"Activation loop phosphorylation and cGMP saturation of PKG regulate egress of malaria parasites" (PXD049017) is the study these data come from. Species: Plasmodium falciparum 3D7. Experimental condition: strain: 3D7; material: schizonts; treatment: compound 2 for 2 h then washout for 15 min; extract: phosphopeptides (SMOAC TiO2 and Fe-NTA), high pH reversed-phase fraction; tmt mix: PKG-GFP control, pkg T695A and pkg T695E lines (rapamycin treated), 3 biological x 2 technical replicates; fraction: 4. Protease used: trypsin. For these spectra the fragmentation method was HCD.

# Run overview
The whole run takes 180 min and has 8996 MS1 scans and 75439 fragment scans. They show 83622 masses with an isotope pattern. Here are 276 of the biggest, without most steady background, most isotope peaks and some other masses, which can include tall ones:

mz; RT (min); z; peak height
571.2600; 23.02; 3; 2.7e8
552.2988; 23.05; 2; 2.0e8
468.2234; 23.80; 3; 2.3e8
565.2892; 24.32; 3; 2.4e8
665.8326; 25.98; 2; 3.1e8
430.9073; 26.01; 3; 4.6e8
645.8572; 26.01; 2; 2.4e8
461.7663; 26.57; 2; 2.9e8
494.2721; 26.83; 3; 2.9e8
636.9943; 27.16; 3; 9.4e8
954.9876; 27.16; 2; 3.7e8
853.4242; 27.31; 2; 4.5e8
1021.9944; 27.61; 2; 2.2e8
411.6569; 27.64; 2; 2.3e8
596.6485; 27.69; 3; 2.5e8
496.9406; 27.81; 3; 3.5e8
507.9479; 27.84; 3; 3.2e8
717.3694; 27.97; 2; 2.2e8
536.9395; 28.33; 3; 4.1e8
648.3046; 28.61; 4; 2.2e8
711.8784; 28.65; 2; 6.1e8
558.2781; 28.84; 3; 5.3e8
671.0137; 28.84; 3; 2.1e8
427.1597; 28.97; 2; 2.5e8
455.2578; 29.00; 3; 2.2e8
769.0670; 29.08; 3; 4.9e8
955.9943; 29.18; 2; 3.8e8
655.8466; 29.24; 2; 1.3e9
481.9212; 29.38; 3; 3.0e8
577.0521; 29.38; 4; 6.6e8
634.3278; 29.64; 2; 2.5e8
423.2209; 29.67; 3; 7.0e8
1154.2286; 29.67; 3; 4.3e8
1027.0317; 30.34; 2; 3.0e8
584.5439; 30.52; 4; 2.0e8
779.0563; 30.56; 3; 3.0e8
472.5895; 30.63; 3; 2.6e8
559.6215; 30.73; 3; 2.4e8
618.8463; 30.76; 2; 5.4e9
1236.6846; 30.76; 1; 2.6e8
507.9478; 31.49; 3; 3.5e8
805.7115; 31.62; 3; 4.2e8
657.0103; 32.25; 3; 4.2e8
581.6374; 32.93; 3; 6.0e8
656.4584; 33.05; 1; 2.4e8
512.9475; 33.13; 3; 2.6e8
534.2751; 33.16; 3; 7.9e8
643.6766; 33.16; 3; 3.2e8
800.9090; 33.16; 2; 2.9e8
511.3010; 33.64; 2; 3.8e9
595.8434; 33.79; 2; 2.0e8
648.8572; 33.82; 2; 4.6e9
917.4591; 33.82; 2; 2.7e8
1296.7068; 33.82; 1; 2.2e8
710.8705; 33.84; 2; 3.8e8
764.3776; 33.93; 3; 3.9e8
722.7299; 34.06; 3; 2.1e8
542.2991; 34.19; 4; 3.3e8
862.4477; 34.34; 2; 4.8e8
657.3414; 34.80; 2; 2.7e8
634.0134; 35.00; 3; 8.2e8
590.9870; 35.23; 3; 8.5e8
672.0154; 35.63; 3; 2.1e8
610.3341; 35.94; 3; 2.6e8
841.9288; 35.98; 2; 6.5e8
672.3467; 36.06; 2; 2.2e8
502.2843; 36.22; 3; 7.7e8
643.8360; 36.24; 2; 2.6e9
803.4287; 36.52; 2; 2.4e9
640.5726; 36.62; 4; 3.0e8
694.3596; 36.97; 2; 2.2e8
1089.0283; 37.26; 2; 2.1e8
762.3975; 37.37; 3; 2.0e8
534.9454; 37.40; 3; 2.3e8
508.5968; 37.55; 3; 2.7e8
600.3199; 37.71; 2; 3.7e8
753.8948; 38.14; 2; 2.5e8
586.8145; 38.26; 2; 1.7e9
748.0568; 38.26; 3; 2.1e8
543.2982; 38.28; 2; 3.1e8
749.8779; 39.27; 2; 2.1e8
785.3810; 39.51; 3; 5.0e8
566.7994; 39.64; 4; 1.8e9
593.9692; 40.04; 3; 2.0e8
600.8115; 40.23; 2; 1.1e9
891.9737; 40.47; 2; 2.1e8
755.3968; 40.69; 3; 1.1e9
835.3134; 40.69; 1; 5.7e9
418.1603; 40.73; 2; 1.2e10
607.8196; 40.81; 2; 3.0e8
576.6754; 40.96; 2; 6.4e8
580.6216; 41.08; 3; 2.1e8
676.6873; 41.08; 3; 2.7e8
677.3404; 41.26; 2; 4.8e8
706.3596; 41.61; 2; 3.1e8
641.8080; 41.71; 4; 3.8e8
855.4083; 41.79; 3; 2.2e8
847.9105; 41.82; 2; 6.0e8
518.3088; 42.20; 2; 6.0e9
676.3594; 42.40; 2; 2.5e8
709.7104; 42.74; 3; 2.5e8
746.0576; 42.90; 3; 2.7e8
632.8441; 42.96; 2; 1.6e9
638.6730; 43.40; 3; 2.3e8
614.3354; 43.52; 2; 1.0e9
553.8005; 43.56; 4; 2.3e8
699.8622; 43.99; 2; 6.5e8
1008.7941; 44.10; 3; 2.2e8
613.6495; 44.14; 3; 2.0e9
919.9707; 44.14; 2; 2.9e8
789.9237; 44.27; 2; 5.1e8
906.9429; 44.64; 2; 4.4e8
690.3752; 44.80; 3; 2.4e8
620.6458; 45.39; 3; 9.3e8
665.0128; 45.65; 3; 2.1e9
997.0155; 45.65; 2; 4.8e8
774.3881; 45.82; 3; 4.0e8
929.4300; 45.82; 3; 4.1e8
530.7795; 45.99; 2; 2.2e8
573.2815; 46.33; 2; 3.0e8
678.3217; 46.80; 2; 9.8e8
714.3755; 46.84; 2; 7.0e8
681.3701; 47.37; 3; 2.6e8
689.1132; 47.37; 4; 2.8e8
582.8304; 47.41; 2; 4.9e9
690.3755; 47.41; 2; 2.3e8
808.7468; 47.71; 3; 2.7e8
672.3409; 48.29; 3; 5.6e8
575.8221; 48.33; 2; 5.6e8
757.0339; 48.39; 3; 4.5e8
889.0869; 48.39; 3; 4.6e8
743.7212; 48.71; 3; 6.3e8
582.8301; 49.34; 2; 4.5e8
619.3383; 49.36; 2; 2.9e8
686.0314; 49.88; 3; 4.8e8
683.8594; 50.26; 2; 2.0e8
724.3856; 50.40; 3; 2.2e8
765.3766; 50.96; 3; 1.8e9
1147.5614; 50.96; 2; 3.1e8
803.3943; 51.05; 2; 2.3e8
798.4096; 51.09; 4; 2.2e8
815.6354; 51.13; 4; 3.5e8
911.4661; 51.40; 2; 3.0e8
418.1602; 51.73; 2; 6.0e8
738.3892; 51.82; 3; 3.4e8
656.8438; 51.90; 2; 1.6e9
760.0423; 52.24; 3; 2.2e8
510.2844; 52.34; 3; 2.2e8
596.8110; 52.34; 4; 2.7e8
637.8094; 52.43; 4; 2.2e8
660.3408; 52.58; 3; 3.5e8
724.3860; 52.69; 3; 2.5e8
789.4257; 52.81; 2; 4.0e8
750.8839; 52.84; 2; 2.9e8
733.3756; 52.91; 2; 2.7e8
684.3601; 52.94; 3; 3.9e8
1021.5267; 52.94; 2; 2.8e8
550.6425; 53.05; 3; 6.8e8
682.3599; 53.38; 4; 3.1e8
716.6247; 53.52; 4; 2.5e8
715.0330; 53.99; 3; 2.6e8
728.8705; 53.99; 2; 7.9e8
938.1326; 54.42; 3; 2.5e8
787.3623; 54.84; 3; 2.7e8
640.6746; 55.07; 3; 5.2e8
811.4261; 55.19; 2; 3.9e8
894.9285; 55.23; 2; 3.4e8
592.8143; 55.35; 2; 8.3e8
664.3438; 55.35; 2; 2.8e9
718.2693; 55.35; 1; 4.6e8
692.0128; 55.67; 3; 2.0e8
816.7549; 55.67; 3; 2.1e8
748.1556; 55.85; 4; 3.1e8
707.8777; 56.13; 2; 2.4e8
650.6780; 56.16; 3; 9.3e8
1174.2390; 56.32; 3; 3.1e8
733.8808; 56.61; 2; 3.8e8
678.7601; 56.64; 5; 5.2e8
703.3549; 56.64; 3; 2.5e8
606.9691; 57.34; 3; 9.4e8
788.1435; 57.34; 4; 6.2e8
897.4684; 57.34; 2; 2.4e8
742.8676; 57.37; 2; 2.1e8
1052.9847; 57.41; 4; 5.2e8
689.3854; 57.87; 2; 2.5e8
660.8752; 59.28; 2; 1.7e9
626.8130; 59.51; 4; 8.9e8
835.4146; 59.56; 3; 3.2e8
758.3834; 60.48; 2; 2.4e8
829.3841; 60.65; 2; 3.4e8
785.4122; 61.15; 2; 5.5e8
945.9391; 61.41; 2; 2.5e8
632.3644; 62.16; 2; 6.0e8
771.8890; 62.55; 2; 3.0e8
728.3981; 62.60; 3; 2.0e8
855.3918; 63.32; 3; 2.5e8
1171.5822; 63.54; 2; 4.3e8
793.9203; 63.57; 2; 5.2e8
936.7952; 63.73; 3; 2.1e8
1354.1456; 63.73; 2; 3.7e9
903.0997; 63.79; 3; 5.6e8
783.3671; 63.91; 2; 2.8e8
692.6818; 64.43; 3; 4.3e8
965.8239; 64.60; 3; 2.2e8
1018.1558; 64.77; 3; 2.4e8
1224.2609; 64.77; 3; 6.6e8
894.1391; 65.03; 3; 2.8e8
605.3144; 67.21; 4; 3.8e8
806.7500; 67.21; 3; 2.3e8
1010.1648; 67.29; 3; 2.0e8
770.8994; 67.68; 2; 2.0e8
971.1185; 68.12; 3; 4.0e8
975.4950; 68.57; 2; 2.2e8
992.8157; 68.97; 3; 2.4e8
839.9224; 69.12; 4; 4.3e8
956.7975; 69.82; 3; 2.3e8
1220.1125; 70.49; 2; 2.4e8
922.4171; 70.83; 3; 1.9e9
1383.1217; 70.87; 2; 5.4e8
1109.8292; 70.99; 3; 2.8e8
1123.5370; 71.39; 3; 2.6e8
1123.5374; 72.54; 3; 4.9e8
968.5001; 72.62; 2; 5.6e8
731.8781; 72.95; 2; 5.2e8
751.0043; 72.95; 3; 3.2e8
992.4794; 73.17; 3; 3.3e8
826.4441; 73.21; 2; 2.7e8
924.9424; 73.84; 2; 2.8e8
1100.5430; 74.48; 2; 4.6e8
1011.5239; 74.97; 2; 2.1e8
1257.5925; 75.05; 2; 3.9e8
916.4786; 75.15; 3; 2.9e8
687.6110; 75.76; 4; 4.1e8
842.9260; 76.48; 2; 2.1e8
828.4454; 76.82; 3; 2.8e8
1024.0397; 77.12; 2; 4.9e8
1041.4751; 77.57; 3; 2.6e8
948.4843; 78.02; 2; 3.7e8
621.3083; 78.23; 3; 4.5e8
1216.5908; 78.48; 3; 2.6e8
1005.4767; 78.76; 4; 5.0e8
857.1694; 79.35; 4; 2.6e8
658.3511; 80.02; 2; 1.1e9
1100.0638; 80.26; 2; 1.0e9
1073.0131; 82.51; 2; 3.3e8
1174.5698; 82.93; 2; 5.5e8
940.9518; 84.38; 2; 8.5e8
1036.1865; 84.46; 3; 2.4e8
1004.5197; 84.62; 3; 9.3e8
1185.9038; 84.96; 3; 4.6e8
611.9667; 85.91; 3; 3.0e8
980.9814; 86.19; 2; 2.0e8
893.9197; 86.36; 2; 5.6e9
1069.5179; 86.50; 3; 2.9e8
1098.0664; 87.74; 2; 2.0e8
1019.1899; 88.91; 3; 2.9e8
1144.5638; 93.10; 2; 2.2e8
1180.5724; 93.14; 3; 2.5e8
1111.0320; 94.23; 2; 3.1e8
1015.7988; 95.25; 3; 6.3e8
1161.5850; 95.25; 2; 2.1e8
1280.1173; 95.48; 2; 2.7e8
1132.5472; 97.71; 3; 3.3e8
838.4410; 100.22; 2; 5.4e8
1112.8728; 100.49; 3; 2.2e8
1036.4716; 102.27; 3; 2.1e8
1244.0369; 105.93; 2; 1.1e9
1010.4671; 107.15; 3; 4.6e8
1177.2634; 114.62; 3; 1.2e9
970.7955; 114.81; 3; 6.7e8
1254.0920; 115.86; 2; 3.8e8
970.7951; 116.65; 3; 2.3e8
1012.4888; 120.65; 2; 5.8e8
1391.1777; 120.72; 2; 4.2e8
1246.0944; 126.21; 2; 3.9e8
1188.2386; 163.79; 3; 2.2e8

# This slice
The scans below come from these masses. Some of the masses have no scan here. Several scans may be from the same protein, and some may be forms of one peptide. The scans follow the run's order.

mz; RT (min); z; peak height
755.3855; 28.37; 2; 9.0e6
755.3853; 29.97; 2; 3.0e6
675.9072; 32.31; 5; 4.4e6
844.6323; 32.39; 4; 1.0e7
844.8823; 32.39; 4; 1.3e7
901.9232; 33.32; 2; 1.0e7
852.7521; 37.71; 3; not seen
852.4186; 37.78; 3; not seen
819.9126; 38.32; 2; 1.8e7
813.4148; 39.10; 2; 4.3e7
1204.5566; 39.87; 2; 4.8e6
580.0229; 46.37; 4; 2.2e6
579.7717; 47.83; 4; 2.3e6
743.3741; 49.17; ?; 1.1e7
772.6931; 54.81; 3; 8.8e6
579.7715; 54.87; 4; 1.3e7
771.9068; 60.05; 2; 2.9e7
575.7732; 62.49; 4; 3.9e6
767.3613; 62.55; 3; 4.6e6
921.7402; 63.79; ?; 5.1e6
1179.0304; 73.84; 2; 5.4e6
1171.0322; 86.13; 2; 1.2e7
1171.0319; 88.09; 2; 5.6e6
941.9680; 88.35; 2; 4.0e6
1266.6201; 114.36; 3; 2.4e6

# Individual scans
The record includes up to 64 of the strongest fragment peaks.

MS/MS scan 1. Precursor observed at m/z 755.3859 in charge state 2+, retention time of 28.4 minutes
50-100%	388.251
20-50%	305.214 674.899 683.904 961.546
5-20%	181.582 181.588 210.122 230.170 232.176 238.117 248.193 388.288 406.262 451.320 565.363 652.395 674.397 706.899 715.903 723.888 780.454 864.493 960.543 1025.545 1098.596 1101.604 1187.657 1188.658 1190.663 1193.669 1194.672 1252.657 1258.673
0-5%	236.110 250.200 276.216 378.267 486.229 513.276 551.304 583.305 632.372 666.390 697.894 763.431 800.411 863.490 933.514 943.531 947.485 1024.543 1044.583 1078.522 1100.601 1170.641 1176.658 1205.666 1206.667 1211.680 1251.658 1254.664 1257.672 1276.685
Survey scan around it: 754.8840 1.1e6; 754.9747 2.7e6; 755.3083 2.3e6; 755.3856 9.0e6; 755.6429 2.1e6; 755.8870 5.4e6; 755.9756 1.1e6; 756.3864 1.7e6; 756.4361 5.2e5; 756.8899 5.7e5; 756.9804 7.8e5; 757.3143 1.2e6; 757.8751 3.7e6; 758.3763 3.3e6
ID: (tmtpro)-T(ph)PM(ox)QSNK(tmtpro)
Conf.: fairly confident, 90%
From: Protein HIRA (PF3D7_0501800, Q8I482)
Peak annotations: cleaved tag 305.214; y1+ 451.320; y6-CH4SO+ 960.543; y3+ 652.395; y2+ 565.363; y4+ 780.454; y4-NH3+ 763.431; y6+ 1024.543; b1+ 486.229; y5-CH4SO+ 863.490

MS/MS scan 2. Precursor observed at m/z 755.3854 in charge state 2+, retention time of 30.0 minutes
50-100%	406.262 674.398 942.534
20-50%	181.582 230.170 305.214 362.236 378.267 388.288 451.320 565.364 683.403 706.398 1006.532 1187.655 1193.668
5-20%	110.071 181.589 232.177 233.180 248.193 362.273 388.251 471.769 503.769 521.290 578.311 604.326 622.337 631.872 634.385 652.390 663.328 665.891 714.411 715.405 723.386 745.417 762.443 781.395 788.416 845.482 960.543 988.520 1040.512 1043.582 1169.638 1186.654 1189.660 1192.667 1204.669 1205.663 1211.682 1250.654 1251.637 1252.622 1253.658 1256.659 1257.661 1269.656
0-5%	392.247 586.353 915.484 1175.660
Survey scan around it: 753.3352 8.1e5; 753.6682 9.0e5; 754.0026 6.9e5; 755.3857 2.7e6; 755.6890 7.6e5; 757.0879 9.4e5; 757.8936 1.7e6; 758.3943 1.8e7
ID: (tmtpro)-TPM(ox)QS(ph)NK(tmtpro)
Conf.: confident, 99%
From: Protein HIRA (PF3D7_0501800, Q8I482)
Peak annotations: b1+ 406.262; cleaved tag 305.214; p-H3PO4++ 706.398; y1+ 451.320; y2+ 565.364; y6-H3PO4+ 1006.532; a1+ 378.267; y3-H3PO4+ 634.385; y4-H3PO4+ 762.443; p-CH4SO++ 723.386; b4-CH4SO+ 714.411; y6-CH4SO+ 1040.512; y6-H3PO4++ 503.769; b3-CH4SO+ 586.353

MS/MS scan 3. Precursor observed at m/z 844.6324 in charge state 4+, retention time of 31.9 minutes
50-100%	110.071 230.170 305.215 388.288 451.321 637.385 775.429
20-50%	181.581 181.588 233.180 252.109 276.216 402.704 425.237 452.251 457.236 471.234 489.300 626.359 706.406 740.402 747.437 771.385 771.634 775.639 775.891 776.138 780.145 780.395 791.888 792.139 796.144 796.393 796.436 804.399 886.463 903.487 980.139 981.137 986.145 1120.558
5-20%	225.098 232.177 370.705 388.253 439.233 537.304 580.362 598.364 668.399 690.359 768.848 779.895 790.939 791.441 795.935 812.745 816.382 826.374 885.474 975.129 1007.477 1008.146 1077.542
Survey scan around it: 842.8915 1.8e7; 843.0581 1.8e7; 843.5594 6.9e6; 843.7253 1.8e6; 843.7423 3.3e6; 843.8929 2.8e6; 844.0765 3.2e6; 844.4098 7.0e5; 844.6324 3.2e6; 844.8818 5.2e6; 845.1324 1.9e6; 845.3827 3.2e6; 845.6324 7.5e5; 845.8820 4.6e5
ID: (tmtpro)-M(ox)THNHSNNNNDNMK(tmtpro)QS(ph)S(ph)GEK(tmtpro)
Conf.: tentative, 45%
Competing matches: (tmtpro)-M(ox)THNHS(ph)NNNNDNMK(tmtpro)QSS(ph)GEK(tmtpro), tentative, 40%; anything else, doubtful, 15%
These differ only in where the modification sits.
From: phosphoinositide 5-phosphatase (PF3D7_0705500, Q8IC15)
Peak annotations, taking the likeliest candidate: cleaved tag 305.215; immonium H 110.071; y1+ 451.321; y3+ 637.385; b4-CH4SO+ 740.402; b3-CH4SO+ 626.359; y4-H3PO4+ 706.406; b4+ 804.399; b1+ 452.251; b4++ 402.704; b2-CH4SO+ 489.300; b5++ 471.234; b3+ 690.359; y2+ 580.362

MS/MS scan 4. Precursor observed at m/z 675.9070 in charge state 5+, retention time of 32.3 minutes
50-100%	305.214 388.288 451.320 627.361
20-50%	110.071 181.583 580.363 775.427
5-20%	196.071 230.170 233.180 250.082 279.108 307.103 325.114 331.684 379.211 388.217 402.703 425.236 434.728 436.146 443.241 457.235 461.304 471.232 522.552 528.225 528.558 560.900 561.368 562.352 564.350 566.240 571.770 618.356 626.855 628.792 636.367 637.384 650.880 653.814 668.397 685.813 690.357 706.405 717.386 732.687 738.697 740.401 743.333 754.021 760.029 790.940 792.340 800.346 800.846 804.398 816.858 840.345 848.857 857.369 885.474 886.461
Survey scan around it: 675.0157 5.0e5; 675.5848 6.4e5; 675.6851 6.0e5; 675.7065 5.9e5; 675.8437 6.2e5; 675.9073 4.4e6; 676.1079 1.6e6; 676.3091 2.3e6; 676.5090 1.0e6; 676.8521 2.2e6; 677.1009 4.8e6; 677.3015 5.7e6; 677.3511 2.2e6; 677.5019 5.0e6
ID: (tmtpro)-M(ox)THNHSNNNNDNMK(tmtpro)QS(ph)S(ph)GEK(tmtpro)
Conf.: confident, 99%
From: phosphoinositide 5-phosphatase (PF3D7_0705500, Q8IC15)
Peak annotations: y1+ 451.320; cleaved tag 305.214; y2+ 580.363; immonium H 110.071; y3+ 637.384; b9++ 685.813; b8++ 628.792; b5++ 471.232; y4-H3PO4+ 706.405; b12-NH3++ 848.857; b4-CH4SO+ 740.401; b4++ 402.703; b4+ 804.398; y2-H2O+ 562.352; b7++ 571.770; b11++ isotope 800.846; y7-H3PO4++ 717.386; b3+ 690.357; b11++ 800.346; b12++ 857.369

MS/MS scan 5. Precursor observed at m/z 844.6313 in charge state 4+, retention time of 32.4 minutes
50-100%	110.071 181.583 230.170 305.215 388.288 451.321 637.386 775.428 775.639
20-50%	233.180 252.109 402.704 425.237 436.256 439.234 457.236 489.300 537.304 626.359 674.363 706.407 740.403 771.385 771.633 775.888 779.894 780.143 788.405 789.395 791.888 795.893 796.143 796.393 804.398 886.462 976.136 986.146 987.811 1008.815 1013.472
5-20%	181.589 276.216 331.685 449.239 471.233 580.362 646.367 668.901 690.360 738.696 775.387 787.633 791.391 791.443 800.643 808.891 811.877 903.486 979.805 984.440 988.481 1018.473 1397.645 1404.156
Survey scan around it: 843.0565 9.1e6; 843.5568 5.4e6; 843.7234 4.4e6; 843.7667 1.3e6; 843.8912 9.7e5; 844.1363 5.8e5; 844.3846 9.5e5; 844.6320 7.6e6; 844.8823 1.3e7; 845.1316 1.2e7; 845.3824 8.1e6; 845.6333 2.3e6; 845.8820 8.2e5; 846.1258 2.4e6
Same neutral mass as scan 4, in a different charge state and at about the same time. A modification may sit on another residue here, which would move the fragments between the two sites. The peaks in common include scan 4's y1+, y2+ and y3+.
ID: (tmtpro)-MTHNHS(ph)NNNNDNM(ox)K(tmtpro)QSS(ph)GEK(tmtpro)
Conf.: tentative, 55%
Competing matches: (tmtpro)-MTHNHSNNNNDNM(ox)K(tmtpro)QS(ph)S(ph)GEK(tmtpro), doubtful, 30%; anything else, doubtful, 15%
These differ only in where the modification sits.
From: phosphoinositide 5-phosphatase (PF3D7_0705500, Q8IC15)
Peak annotations, taking the likeliest candidate: immonium H 110.071; cleaved tag 305.215; y1+ 451.321; y3+ 637.386; b4+ 788.405; y4-H3PO4+ 706.407; b2+ 537.304; b4-NH3+ 771.385; b1+ 436.256; y8-NH3++ isotope 791.888; b3+ 674.363; y8-NH3++ 791.391; a3+ 646.367; y2+ 580.362

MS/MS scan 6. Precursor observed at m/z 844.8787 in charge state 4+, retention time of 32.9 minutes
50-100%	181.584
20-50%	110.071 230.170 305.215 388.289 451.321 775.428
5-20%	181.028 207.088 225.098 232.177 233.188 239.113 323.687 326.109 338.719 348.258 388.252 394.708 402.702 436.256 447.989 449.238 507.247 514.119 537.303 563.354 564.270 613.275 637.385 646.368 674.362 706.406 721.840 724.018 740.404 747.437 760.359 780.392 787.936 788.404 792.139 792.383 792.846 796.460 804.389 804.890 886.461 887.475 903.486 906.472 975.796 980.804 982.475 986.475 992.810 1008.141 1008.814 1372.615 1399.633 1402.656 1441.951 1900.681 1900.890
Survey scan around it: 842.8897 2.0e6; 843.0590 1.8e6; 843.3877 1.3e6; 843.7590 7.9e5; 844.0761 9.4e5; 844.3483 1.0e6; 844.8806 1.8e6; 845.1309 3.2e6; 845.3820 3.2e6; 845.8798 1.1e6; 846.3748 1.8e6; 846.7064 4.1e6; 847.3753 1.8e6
ID: (tmtpro)-MTHNHS(ph)N(deam)NNNDNM(ox)K(tmtpro)QSS(ph)GEK(tmtpro)
Conf.: doubtful, 15%
Competing matches: (tmtpro)-MTHNHS(ph)NNNN(deam)DNM(ox)K(tmtpro)QSS(ph)GEK(tmtpro), doubtful, 15%; (tmtpro)-MTHNHSNNNNDNM(ox)K(tmtpro)QS(ph)S(ph)GEK(tmtpro) with an M+1 precursor, doubtful, 15%; (tmtpro)-MTHNHS(ph)NNNNDN(deam)M(ox)K(tmtpro)QSS(ph)GEK(tmtpro), doubtful, 10%; anything else, tentative, 45%
From: phosphoinositide 5-phosphatase (PF3D7_0705500, Q8IC15), if the peptide is right
Peak annotations, taking the likeliest candidate: immonium H 110.071; y1+ 451.321; cleaved tag 305.215; b3+ 674.362; y3+ 637.385; b2+ 537.303; b4+ 788.404; y4-H3PO4+ 706.406; b4++ 394.708; b1+ 436.256; a3+ 646.368; y4+ 804.389

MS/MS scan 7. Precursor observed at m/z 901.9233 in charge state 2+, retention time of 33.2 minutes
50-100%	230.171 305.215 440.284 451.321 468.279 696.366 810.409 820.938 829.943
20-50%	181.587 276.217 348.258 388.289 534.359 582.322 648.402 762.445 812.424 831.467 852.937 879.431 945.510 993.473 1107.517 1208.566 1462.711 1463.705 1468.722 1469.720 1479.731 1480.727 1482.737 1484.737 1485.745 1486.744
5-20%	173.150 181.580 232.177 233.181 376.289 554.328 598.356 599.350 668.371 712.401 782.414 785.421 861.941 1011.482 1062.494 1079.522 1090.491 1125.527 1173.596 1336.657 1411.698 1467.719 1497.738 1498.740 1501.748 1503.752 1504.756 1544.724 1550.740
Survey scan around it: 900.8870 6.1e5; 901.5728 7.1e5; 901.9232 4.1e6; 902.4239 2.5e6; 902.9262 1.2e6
ID: (tmtpro)-YNNNS(ph)NNM(ox)K(tmtpro)
Conf.: confident, 99%
From: phosphoinositide 5-phosphatase (PF3D7_0705500, Q8IC15)
Peak annotations: cleaved tag 305.215; b1+ 468.279; y1+ 451.321; a1+ 440.284; b4+ 810.409; b3+ 696.366; b2+ 582.322; y2-CH4SO+ 534.359; b5-H3PO4+ 879.431; y3-CH4SO+ 648.402; y4-CH4SO+ 762.445; b6-H3PO4+ 993.473; b7-H3PO4+ 1107.517; p-H3PO4++ 852.937; a3+ 668.371; a2+ 554.328; y2+ 598.356; a4+ 782.414; y3+ 712.401

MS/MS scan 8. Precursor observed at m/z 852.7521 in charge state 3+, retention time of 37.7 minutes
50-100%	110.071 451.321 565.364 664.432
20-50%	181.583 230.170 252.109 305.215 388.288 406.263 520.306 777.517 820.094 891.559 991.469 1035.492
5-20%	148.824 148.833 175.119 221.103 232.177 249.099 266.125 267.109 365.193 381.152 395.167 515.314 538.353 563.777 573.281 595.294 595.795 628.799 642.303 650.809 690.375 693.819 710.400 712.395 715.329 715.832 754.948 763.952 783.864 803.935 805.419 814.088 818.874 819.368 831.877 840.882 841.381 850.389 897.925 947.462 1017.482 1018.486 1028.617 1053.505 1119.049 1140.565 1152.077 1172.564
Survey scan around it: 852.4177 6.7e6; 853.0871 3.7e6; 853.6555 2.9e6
ID: (tmtpro)-TNTS(ph)TEDHQEHNLVNK(tmtpro) with an M+1 precursor
Conf.: tentative, 55%
Competing matches: (tmtpro)-TNT(ph)STEDHQEHNLVNK(tmtpro) with an M+1 precursor, doubtful, 25%; (tmtpro)-TNTST(ph)EDHQEHNLVNK(tmtpro) with an M+1 precursor, doubtful, 15%
These differ only in where the modification sits.
From: Protein HIRA (PF3D7_0501800, Q8I482)
Peak annotations, taking the likeliest candidate: y2+ 565.364; immonium H 110.071; y1+ 451.321; y3+ 664.432; cleaved tag 305.215; y5+ 891.559; y4+ 777.517; internal HN 252.109; b1+ 406.263; b7-H3PO4+ 1035.492; b2+ 520.306; b12-H3PO4++ isotope 841.381; b9-H3PO4++ 650.809; y6+ 1028.617; internal DHQ 381.152; b10-H3PO4++ isotope 715.832; b12-H3PO4++ 840.882; internal EH-H2O 249.099; internal HQ 266.125; internal EH 267.109; internal HNL 365.193; internal HQE 395.167; b4-H3PO4+ 690.375; b10-H3PO4++ 715.329; b11-H3PO4++ 783.864

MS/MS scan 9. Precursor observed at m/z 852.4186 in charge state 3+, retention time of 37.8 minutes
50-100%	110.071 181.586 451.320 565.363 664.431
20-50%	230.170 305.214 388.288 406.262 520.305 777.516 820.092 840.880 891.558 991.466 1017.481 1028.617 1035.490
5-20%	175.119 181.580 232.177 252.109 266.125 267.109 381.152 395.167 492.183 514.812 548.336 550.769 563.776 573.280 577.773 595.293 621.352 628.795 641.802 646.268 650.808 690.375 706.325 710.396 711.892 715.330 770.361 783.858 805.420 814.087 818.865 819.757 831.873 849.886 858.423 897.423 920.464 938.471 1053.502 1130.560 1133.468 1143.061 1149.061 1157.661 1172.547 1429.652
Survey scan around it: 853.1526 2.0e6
ID: (tmtpro)-TNTS(ph)TEDHQEHNLVNK(tmtpro)
Conf.: leaning, 75%
Competing matches: (tmtpro)-TNTST(ph)EDHQEHNLVNK(tmtpro), doubtful, 20%
These differ only in where the modification sits.
From: Protein HIRA (PF3D7_0501800, Q8I482)
Peak annotations, taking the likeliest candidate: y2+ 565.363; immonium H 110.071; y3+ 664.431; y1+ 451.320; cleaved tag 305.214; y5+ 891.558; y4+ 777.516; b1+ 406.262; b7-H3PO4+ 1035.490; b12-H3PO4++ 840.880; y6+ 1028.617; p-H3PO4+++ isotope 820.092; b2+ 520.305; b9-H3PO4++ 650.808; internal HN 252.109; b10-H3PO4++ 715.330; internal EH 267.109; b3+ 621.352; internal DHQ 381.152; b4-H3PO4+ 690.375; y9++ 711.892; y2-NH3+ 548.336; y7+ 1157.661; b11-H3PO4++ 783.858; p-H3PO4+++ 819.757; internal HQ 266.125; b13-H3PO4++ 897.423; y6++ 514.812; b6-H3PO4+ 920.464; internal HQE 395.167; b8-H3PO4+ 1172.547; b10-H3PO4+ 1429.652; b7+ 1133.468

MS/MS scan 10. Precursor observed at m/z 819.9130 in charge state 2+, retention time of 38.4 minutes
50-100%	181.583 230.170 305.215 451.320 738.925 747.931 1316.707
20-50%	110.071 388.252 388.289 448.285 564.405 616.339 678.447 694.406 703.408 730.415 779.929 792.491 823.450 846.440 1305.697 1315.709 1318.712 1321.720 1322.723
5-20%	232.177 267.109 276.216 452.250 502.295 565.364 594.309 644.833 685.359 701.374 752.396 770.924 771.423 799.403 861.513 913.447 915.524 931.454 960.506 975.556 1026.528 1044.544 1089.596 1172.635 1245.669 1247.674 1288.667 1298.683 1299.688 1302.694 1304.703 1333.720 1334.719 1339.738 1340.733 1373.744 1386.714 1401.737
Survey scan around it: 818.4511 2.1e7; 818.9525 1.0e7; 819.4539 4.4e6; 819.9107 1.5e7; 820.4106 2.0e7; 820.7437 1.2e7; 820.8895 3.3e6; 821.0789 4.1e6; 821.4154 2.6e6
ID: (tmtpro)-M(ox)NNS(ph)NNLK(tmtpro)
Conf.: confident, 99%
From: Protein HIRA (PF3D7_0501800, Q8I482)
Peak annotations: y1+ 451.320; cleaved tag 305.215; y2+ 564.405; b3-CH4SO+ 616.339; y3+ 678.447; y4+ 792.491; y5-H3PO4+ 861.513; b1+ 452.250; b2-CH4SO+ 502.295; p-H3PO4++ isotope 771.423; p-H3PO4++ 770.924; y6-H3PO4+ 975.556; y7-H3PO4+ 1089.596

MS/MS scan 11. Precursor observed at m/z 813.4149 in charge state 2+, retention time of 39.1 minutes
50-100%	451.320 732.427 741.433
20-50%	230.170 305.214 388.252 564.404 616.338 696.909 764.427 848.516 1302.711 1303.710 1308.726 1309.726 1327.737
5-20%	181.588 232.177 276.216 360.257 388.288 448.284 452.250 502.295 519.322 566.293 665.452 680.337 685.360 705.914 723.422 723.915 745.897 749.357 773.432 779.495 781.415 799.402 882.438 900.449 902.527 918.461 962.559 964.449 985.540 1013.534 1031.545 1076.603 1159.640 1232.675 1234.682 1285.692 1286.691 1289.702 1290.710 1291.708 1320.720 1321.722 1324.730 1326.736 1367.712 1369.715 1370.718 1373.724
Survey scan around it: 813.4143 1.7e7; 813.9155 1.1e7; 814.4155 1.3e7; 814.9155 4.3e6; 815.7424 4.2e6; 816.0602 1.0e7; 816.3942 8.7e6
ID: (tmtpro)-M(ox)NNS(ph)NTIK(tmtpro)
Conf.: confident, 99%
From: Protein HIRA (PF3D7_0501800, Q8I482)
Peak annotations: y1+ 451.320; cleaved tag 305.214; y2+ 564.404; y5-H3PO4+ 848.516; b3-CH4SO+ 616.338; p-H3PO4++ 764.427; y4+ 779.495; y3+ 665.452; p-CH4SO++ 781.415; b1+ 452.250; b2-CH4SO+ 502.295; y7-H3PO4+ 1076.603; y6-H3PO4+ 962.559; b4-H3PO4+ 749.357; b6-H3PO4+ 964.449; b3+ 680.337; b2+ 566.293

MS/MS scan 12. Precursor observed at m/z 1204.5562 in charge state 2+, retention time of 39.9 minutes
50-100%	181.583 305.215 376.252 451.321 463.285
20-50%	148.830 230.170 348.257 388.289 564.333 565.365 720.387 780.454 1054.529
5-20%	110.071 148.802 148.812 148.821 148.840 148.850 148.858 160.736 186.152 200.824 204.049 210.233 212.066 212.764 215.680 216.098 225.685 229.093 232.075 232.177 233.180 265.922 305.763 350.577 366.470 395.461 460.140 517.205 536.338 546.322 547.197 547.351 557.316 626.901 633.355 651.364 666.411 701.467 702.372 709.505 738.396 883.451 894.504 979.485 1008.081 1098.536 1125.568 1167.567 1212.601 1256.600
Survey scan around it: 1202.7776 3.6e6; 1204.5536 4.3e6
ID: (tmtpro)-ASTSSYNT(ph)SAC(cam)NNTNK(tmtpro)
Conf.: leaning, 65%
Competing matches: (tmtpro)-ASTSS(ph)YNTSAC(cam)NNTNK(tmtpro), doubtful, 25%
These differ only in where the modification sits.
From: phosphoinositide 5-phosphatase (PF3D7_0705500, Q8IC15)
Peak annotations, taking the likeliest candidate: b1+ 376.252; cleaved tag 305.215; y1+ 451.321; b2+ 463.285; b3+ 564.333; a1+ 348.257; y2+ 565.365; b5-H2O+ 720.387; y6+ 1054.529; y4+ 780.454; b4+ 651.364; y8+ 1212.601; b3-H2O+ 546.322; y5+ 894.504; a3+ 536.338; y3+ 666.411; b8-H3PO4+ 1098.536; y7+ 1125.568; b5+ 738.396; internal NN 229.093; b10-H3PO4+ 1256.600; y2-H2O+ 547.351; b6-H2O+ 883.451; internal AC(cam) 232.075; b4-H2O+ 633.355; internal NT 216.098

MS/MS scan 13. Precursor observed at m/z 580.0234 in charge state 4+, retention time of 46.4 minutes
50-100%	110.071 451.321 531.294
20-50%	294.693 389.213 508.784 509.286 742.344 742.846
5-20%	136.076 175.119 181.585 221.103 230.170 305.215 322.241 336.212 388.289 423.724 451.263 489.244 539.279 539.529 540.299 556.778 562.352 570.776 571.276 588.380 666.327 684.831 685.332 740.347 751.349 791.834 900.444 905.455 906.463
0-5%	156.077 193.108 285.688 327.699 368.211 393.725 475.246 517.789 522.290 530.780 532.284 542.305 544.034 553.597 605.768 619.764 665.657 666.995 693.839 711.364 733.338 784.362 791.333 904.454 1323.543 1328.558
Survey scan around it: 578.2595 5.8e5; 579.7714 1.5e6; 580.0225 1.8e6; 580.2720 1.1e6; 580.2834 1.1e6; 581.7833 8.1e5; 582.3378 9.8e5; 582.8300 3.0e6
ID: (tmtpro)-NRSDS(ph)MYLDDM(ox)HK(tmtpro) with an M+1 precursor
Conf.: tentative, 45%
Competing matches: anything else, tentative, 55%
From: phosphoinositide 5-phosphatase (PF3D7_0705500, Q8IC15), if the peptide is right
Peak annotations: y1+ 451.321; immonium H 110.071; y2++ 294.693; b10-H3PO4++ isotope 742.846; b10-H3PO4++ 742.344; b4++ 389.213; b5-H3PO4++ 423.724; cleaved tag 305.215; immonium Y 136.076; y2+ 588.380; y3-CH4SO++ 336.212; b6-H3PO4++ 489.244; b9-H3PO4++ isotope 685.332; b9-H3PO4++ 684.831; b7-H3PO4++ isotope 571.276; b7-H3PO4++ 570.776; b10++ isotope 791.834; b7++ 619.764; b10++ 791.333; y3++ 368.211; y6-H2O++ 530.780

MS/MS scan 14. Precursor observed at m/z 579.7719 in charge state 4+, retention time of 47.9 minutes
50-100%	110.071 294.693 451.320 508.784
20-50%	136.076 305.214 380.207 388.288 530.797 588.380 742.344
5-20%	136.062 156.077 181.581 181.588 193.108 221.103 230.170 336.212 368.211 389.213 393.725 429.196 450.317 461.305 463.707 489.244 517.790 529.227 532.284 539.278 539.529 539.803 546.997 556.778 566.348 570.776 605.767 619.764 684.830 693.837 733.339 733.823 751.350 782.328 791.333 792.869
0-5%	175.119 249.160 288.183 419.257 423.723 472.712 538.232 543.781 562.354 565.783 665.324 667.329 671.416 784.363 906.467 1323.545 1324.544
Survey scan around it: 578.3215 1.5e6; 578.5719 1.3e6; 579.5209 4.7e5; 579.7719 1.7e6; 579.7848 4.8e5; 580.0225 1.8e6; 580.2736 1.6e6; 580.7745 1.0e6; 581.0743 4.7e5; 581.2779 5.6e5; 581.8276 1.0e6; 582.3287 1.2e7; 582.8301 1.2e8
ID: (tmtpro)-NRS(ph)DSMYLDDM(ox)HK(tmtpro)
Conf.: tentative, 60%
Competing matches: (tmtpro)-NRSDS(ph)MYLDDM(ox)HK(tmtpro), tentative, 40%
These differ only in where the modification sits.
From: phosphoinositide 5-phosphatase (PF3D7_0705500, Q8IC15)
Peak annotations, taking the likeliest candidate: y1+ 451.320; immonium H 110.071; y2++ 294.693; cleaved tag 305.214; immonium Y 136.076; y2+ 588.380; b4-H3PO4++ 380.207; b9-H3PO4++ 684.830; y3-CH4SO++ 336.212; b10++ 791.333; b6-H2O++ 529.227; b4++ 429.196; b7++ 619.764; b9++ 733.823; b7-H3PO4++ 570.776; b10-H2O++ 782.328; b6-H3PO4++ 489.244; y3++ 368.211; b5-H2O++ 463.707; b5++ 472.712; b5-H3PO4++ 423.723; b1+ 419.257; y3-CH4SO+ 671.416; b2++ 288.183; b6++ 538.232

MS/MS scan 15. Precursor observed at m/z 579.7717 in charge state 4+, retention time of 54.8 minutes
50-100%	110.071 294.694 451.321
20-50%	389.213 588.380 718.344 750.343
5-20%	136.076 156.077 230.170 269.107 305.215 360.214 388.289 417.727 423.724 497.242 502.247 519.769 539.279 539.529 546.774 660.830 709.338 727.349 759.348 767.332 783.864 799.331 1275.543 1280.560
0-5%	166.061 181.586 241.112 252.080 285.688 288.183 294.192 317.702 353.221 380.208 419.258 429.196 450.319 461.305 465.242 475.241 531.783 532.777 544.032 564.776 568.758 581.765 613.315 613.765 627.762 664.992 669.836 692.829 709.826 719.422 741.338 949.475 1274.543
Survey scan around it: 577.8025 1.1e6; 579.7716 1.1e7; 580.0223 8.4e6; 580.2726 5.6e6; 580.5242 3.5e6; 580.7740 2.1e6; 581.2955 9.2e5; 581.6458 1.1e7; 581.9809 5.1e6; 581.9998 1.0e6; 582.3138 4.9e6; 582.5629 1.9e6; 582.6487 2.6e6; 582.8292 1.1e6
ID: (tmtpro)-NRS(ph)DSM(ox)YLDDMHK(tmtpro)
Conf.: leaning, 65%
Competing matches: (tmtpro)-NRSDS(ph)M(ox)YLDDMHK(tmtpro), doubtful, 35%
These differ only in where the modification sits.
From: phosphoinositide 5-phosphatase (PF3D7_0705500, Q8IC15)
Peak annotations, taking the likeliest candidate: y1+ 451.321; immonium H 110.071; y2++ 294.694; y2+ 588.380; b10-H3PO4++ 750.343; y3++ 360.214; cleaved tag 305.215; immonium Y 136.076; internal MH 269.107; b5-H3PO4++ 423.724; b10++ 799.331; y4++ 417.727; b6-H3PO4++ 497.242; b4-H3PO4++ 380.208; y5+ 949.475; b9-H3PO4++ 692.829; internal MH-CO 241.112; b7++ 627.762; b1+ 419.258; y6++ 531.783; y3+ 719.422; y5++ 475.241; y7++ 613.315; b2++ 288.183; b4++ 429.196

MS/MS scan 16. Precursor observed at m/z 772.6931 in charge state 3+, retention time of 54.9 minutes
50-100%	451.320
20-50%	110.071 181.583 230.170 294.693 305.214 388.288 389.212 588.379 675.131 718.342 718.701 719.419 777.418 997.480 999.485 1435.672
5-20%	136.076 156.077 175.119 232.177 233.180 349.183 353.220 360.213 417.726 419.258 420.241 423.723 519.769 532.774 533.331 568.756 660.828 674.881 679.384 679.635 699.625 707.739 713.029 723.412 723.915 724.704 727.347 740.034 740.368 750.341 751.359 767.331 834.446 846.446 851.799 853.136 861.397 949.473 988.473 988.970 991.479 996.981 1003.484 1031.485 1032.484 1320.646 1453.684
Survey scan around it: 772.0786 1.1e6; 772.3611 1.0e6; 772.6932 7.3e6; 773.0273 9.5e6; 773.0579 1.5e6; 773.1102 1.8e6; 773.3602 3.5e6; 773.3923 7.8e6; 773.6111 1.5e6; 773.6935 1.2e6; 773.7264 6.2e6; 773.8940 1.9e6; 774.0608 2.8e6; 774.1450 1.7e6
ID: (tmtpro)-NRSDS(ph)M(ox)YLDDMHK(tmtpro)
Conf.: confident, 99%
From: phosphoinositide 5-phosphatase (PF3D7_0705500, Q8IC15)
Peak annotations: y1+ 451.320; y2+ 588.379; immonium H 110.071; cleaved tag 305.214; y2++ 294.693; b4++ 389.212; y3+ 719.419; b4+ 777.418; p-H3PO4+++ isotope 740.368; y4+ 834.446; b5-H3PO4++ 423.723; y5+ 949.473; immonium Y 136.076; b10-H3PO4++ 750.341; b5-H3PO4+ 846.446; y4++ 417.726; y3++ 360.213; p-H3PO4+++ 740.034; p-CH4SO+++ 751.359; b1+ 419.258

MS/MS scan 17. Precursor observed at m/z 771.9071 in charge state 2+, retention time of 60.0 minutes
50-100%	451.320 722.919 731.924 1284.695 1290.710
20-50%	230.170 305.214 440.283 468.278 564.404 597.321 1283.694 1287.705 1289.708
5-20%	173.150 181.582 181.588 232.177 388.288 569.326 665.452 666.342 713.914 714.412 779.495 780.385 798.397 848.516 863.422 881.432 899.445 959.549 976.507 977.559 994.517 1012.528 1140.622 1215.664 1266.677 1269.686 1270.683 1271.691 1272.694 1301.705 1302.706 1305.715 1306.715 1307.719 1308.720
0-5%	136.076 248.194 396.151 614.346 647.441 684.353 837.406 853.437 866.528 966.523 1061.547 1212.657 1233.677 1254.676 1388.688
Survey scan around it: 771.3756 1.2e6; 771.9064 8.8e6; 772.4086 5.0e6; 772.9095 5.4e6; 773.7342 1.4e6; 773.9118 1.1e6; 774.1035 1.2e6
ID: (tmtpro)-YES(ph)NTLK(tmtpro)
Conf.: fairly confident, 95%
From: Protein HIRA (PF3D7_0501800, Q8I482)
Peak annotations: p-H3PO4++ 722.919; y1+ 451.320; b1+ 468.278; cleaved tag 305.214; y2+ 564.404; b2+ 597.321; a1+ 440.283; y6-H3PO4+ 977.559; b6-H3PO4+ 994.517; b5-H3PO4+ 881.432; b3-H3PO4+ 666.342; y5-H3PO4+ 848.516; b4-H3PO4+ 780.385; y3+ 665.452; y4+ 779.495; a2+ 569.326; immonium Y 136.076; y3-H2O+ 647.441

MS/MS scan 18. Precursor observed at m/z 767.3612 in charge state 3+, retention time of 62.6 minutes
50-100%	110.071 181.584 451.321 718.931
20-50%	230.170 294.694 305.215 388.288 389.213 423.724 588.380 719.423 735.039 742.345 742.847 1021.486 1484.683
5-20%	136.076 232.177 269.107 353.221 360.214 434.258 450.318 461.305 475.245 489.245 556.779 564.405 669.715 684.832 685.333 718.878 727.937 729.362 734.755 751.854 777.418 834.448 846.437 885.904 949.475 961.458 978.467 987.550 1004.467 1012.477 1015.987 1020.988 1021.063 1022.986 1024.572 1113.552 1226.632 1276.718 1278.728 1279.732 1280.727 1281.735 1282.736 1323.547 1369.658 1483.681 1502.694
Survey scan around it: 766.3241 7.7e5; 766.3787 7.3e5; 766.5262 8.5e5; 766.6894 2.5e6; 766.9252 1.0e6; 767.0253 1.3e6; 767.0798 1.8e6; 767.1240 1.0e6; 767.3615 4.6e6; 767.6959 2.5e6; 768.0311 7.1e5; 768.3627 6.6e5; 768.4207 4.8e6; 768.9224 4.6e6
Compared with scan 16, the neutral mass is about 16.00 Da lighter. Shared peaks include that scan's b4++, y1+, y2+, y2++, y3+, y3++, y4+ and y5+.
ID: (tmtpro)-NRSDS(ph)MYLDDMHK(tmtpro)
Conf.: confident, 99%
From: phosphoinositide 5-phosphatase (PF3D7_0705500, Q8IC15)
Peak annotations: y1+ 451.321; immonium H 110.071; cleaved tag 305.215; y2+ 588.380; y3+ 719.423; b10-H3PO4++ isotope 742.847; y2++ 294.694; b4++ 389.213; b10-H3PO4+ isotope 1484.683; b10-H3PO4++ 742.345; b5-H3PO4++ 423.724; b4+ 777.418; b9-H3PO4++ isotope 685.333; b10-H3PO4+ 1483.681; b6-H3PO4++ 489.245; immonium Y 136.076; y5+ 949.475; y5++ 475.245; b9-H3PO4++ 684.832; y4+ 834.448; b5-H3PO4+ 846.437; y3++ 360.214

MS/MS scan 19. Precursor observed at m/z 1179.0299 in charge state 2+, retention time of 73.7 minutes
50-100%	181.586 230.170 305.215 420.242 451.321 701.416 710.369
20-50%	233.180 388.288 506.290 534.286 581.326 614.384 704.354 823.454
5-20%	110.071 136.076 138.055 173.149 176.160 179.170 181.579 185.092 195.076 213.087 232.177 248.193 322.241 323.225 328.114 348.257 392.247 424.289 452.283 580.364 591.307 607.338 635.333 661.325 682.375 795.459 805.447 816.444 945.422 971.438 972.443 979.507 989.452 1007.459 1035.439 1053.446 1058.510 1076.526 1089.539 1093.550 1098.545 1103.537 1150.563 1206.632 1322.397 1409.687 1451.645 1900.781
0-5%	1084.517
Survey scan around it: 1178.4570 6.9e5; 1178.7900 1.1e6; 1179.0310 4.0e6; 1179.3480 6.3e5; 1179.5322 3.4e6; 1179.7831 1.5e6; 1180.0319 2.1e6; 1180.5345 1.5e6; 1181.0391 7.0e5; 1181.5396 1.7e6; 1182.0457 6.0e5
ID: (tmtpro)-DNTS(ph)M(ox)SDINYDSYK(tmtpro)
Conf.: tentative, 60%
Competing matches: (tmtpro)-DNTSM(ox)S(ph)DINYDSYK(tmtpro), tentative, 40%
These differ only in where the modification sits.
From: phosphoinositide 5-phosphatase (PF3D7_0705500, Q8IC15)
Peak annotations, taking the likeliest candidate: b1+ 420.242; y1+ 451.321; y3+ 701.416; cleaved tag 305.215; b2+ 534.286; y2+ 614.384; b4-H3PO4+ 704.354; a2+ 506.290; y4+ 816.444; b3+ 635.333; a3+ 607.338; y6+ 1093.550; y6-NH3+ 1076.526; immonium Y 136.076; y7+ 1206.632; y5+ 979.507; a1+ 392.247; b7-H3PO4+ 1053.446

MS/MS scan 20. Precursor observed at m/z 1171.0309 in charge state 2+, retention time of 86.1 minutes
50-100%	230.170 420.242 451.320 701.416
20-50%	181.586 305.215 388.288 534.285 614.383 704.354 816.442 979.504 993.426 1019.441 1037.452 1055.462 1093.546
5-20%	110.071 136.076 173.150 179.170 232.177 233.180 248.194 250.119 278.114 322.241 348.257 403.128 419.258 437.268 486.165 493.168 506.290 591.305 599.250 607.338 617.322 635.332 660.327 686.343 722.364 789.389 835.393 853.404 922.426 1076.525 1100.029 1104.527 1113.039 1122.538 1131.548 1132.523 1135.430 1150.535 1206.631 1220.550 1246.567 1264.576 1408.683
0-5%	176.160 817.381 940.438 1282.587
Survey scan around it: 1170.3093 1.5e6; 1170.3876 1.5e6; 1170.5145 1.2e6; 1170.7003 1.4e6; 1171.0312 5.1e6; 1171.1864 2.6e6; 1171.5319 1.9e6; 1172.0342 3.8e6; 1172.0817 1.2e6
ID: (tmtpro)-DNTSMS(ph)DINYDSYK(tmtpro)
Conf.: fairly confident, 95%
From: phosphoinositide 5-phosphatase (PF3D7_0705500, Q8IC15)
Peak annotations: y1+ 451.320; b1+ 420.242; y3+ 701.416; cleaved tag 305.215; b2+ 534.285; y2+ 614.383; b4-H2O+ 704.354; y4+ 816.442; b7-H3PO4+ 1037.452; y6+ 1093.546; y5+ 979.504; b3+ 635.332; b5-H2O+ 835.393; a2+ 506.290; y7+ 1206.631; a3+ 607.338; immonium Y 136.076; b4+ 722.364; internal NY-CO 250.119; internal NY 278.114; b3-H2O+ 617.322; b5+ 853.404; b6-H3PO4+ 922.426; y6-NH3+ 1076.525; b7+ 1135.430; b8-H3PO4+ 1150.535; b9-H3PO4+ 1264.576

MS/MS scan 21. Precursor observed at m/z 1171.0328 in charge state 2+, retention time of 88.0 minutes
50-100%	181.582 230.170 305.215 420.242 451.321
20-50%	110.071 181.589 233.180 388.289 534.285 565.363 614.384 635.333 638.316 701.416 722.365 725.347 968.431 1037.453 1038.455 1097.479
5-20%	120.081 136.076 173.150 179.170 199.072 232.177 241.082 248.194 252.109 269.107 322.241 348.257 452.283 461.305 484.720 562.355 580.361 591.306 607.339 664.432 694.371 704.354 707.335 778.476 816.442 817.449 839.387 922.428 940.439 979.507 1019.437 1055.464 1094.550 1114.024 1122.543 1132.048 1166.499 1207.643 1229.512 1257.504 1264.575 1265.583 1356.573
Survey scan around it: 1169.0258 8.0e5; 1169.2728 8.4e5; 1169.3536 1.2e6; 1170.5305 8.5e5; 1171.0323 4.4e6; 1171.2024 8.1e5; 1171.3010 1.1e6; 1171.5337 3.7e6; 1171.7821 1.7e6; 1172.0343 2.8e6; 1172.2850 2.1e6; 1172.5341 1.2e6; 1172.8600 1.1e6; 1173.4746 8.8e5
Same precursor as scan 20, but 2 min later. Shared peaks include scan 20's b2+, b3+, b4+, y1+, y2+, y3+, y4+ and y5+.
ID: (tmtpro)-DNTSMS(ph)DINYDSYK(tmtpro)
Conf.: leaning, 80%
Competing matches: (tmtpro)-DNTSMSDINY(ph)DSYK(tmtpro), doubtful, 15%
These differ only in where the modification sits.
From: phosphoinositide 5-phosphatase (PF3D7_0705500, Q8IC15)
Peak annotations, taking the likeliest candidate: y1+ 451.321; b1+ 420.242; cleaved tag 305.215; y3+ 701.416; b7-H3PO4+ isotope 1038.455; b7-H3PO4+ 1037.453; y2+ 614.384; b3+ 635.333; b4+ 722.365; b2+ 534.285; immonium Y 136.076; b4-H2O+ 704.354; y4+ 816.442; b6-H3PO4+ 922.428; a4+ 694.371; b9-H3PO4+ isotope 1265.583; a3+ 607.339; y5+ 979.507; b9-H3PO4+ 1264.575

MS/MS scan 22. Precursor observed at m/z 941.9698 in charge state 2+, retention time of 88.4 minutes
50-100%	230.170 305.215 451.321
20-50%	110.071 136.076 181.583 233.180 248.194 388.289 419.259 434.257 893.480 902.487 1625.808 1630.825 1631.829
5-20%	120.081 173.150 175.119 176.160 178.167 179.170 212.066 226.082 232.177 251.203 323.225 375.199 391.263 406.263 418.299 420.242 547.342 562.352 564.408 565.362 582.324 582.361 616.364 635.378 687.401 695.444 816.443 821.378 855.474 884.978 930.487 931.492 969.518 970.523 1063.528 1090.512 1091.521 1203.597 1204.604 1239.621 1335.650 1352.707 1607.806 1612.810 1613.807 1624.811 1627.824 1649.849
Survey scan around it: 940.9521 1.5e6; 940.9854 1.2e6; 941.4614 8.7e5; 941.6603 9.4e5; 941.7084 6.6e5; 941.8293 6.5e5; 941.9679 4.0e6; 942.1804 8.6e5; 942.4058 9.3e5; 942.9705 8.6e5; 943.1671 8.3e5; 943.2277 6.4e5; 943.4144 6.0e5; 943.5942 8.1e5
ID: (tmtpro)-ELS(ph)AENC(cam)LMK(tmtpro)
Conf.: confident, 99%
From: Protein HIRA (PF3D7_0501800, Q8I482)
Peak annotations: y1+ 451.321; cleaved tag 305.215; b1+ 434.257; y2+ 582.361; b3-H3PO4+ 616.364; a1+ 406.263; b2+ 547.342; b5-H3PO4+ 816.443; b6-H3PO4+ isotope 931.492; b6-H3PO4+ 930.487; b8-H3PO4+ 1203.597; y5+ isotope 970.523; y4+ 855.474; y3+ 695.444; y5+ 969.518; b4-H3PO4+ 687.401; b7-H3PO4+ 1090.512

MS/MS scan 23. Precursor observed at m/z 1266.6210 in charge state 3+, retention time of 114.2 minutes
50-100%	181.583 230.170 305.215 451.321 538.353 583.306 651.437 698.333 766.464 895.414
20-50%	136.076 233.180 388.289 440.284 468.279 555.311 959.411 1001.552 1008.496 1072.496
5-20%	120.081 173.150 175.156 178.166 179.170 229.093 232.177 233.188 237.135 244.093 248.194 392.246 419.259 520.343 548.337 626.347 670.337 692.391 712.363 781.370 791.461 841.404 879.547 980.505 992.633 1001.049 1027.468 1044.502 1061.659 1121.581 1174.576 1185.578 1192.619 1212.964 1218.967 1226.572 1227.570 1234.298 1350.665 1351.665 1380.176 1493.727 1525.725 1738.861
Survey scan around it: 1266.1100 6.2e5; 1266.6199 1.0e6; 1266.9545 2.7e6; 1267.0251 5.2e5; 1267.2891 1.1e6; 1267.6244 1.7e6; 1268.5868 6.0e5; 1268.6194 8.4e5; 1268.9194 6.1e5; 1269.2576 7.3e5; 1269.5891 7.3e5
ID: (tmtpro)-YDDM(ox)NILAQGEEPRITEDNNS(ph)LLDISK(tmtpro)
Conf.: fairly confident, 90%
Competing matches: (tmtpro)-YDDM(ox)NILAQGEEPRIT(ph)EDNNSLLDISK(tmtpro), doubtful, 5%
These differ only in where the modification sits.
From: phosphoinositide 5-phosphatase (PF3D7_0705500, Q8IC15)
Peak annotations, taking the likeliest candidate: y1+ 451.321; y2+ 538.353; b3+ 698.333; y3+ 651.437; cleaved tag 305.215; b5-CH4SO+ 895.414; b2+ 583.306; y4+ 766.464; b1+ 468.279; b6-CH4SO+ 1008.496; y15-H3PO4++ isotope 1001.552; immonium Y 136.076; b5+ 959.411; a2+ 555.311; b6+ 1072.496; b7-CH4SO+ 1121.581; y6+ 992.633; internal PRITED 712.363; a3+ 670.337; y5+ 879.547; b4-CH4SO+ 781.370; y15-H3PO4++ 1001.049; a6+ 1044.502; b8-CH4SO+ 1192.619; b7+ 1185.578; internal NN 229.093; y2-H2O+ 520.343; y7-H3PO4+ 1061.659

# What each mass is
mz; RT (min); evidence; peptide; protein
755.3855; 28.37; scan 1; (tmtpro)-T(ph)PM(ox)QSNK(tmtpro); Protein HIRA (Q8I482)
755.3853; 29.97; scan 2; (tmtpro)-TPM(ox)QS(ph)NK(tmtpro); Protein HIRA (Q8I482)
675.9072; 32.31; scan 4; (tmtpro)-M(ox)THNHSNNNNDNMK(tmtpro)QS(ph)S(ph)GEK(tmtpro); phosphoinositide 5-phosphatase (Q8IC15)
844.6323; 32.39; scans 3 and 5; (tmtpro)-MTHNHS(ph)NNNNDNM(ox)K(tmtpro)QSS(ph)GEK(tmtpro) (site uncertain); phosphoinositide 5-phosphatase (Q8IC15)
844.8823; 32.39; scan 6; (tmtpro)-MTHNHS(ph)N(deam)NNNDNM(ox)K(tmtpro)QSS(ph)GEK(tmtpro) (only a guess); phosphoinositide 5-phosphatase (Q8IC15), if the peptide is right
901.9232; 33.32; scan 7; (tmtpro)-YNNNS(ph)NNM(ox)K(tmtpro); phosphoinositide 5-phosphatase (Q8IC15)
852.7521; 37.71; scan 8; (tmtpro)-TNTS(ph)TEDHQEHNLVNK(tmtpro) with an M+1 precursor (site uncertain); Protein HIRA (Q8I482)
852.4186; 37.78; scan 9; (tmtpro)-TNTS(ph)TEDHQEHNLVNK(tmtpro) (site uncertain); Protein HIRA (Q8I482)
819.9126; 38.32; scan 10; (tmtpro)-M(ox)NNS(ph)NNLK(tmtpro); Protein HIRA (Q8I482)
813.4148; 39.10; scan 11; (tmtpro)-M(ox)NNS(ph)NTIK(tmtpro); Protein HIRA (Q8I482)
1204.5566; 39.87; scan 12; (tmtpro)-ASTSSYNT(ph)SAC(cam)NNTNK(tmtpro) (site uncertain); phosphoinositide 5-phosphatase (Q8IC15)
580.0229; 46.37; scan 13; (tmtpro)-NRSDS(ph)MYLDDM(ox)HK(tmtpro) with an M+1 precursor (only a guess); phosphoinositide 5-phosphatase (Q8IC15), if the peptide is right
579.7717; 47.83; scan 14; (tmtpro)-NRS(ph)DSMYLDDM(ox)HK(tmtpro) (site uncertain); phosphoinositide 5-phosphatase (Q8IC15)
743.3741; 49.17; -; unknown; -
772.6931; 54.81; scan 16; (tmtpro)-NRSDS(ph)M(ox)YLDDMHK(tmtpro); phosphoinositide 5-phosphatase (Q8IC15)
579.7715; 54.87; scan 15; (tmtpro)-NRS(ph)DSM(ox)YLDDMHK(tmtpro) (site uncertain); phosphoinositide 5-phosphatase (Q8IC15)
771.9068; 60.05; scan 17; (tmtpro)-YES(ph)NTLK(tmtpro); Protein HIRA (Q8I482)
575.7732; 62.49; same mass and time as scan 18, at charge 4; (tmtpro)-NRSDS(ph)MYLDDMHK(tmtpro); phosphoinositide 5-phosphatase (Q8IC15)
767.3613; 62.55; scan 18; (tmtpro)-NRSDS(ph)MYLDDMHK(tmtpro); phosphoinositide 5-phosphatase (Q8IC15)
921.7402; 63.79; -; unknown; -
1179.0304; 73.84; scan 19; (tmtpro)-DNTS(ph)M(ox)SDINYDSYK(tmtpro) (site uncertain); phosphoinositide 5-phosphatase (Q8IC15)
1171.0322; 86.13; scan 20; (tmtpro)-DNTSMS(ph)DINYDSYK(tmtpro); phosphoinositide 5-phosphatase (Q8IC15)
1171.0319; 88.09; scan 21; (tmtpro)-DNTSMS(ph)DINYDSYK(tmtpro) (site uncertain); phosphoinositide 5-phosphatase (Q8IC15)
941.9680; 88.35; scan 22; (tmtpro)-ELS(ph)AENC(cam)LMK(tmtpro); Protein HIRA (Q8I482)
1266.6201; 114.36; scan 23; (tmtpro)-YDDM(ox)NILAQGEEPRITEDNNS(ph)LLDISK(tmtpro) (site uncertain); phosphoinositide 5-phosphatase (Q8IC15)

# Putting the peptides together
- Scans 1, 2, 8, 9, 10, 11, 17 and 22: 6 peptides of Protein HIRA (PF3D7_0501800, Q8I482). These scans cover residues 141-156, 173-179, 407-413, 483-498 and 737-746 of its 1076 residues.
- Scans 3, 4, 5, 7, 12, 14, 15, 16, 18, 19, 20, 21 and 23: 6 peptides of phosphoinositide 5-phosphatase (PF3D7_0705500, Q8IC15). These scans cover residues 333-348, 443-462, 875-888, 1832-1844, 1985-1993 and 2072-2098 of its 2814 residues. Scans 6 and 13 may belong here too.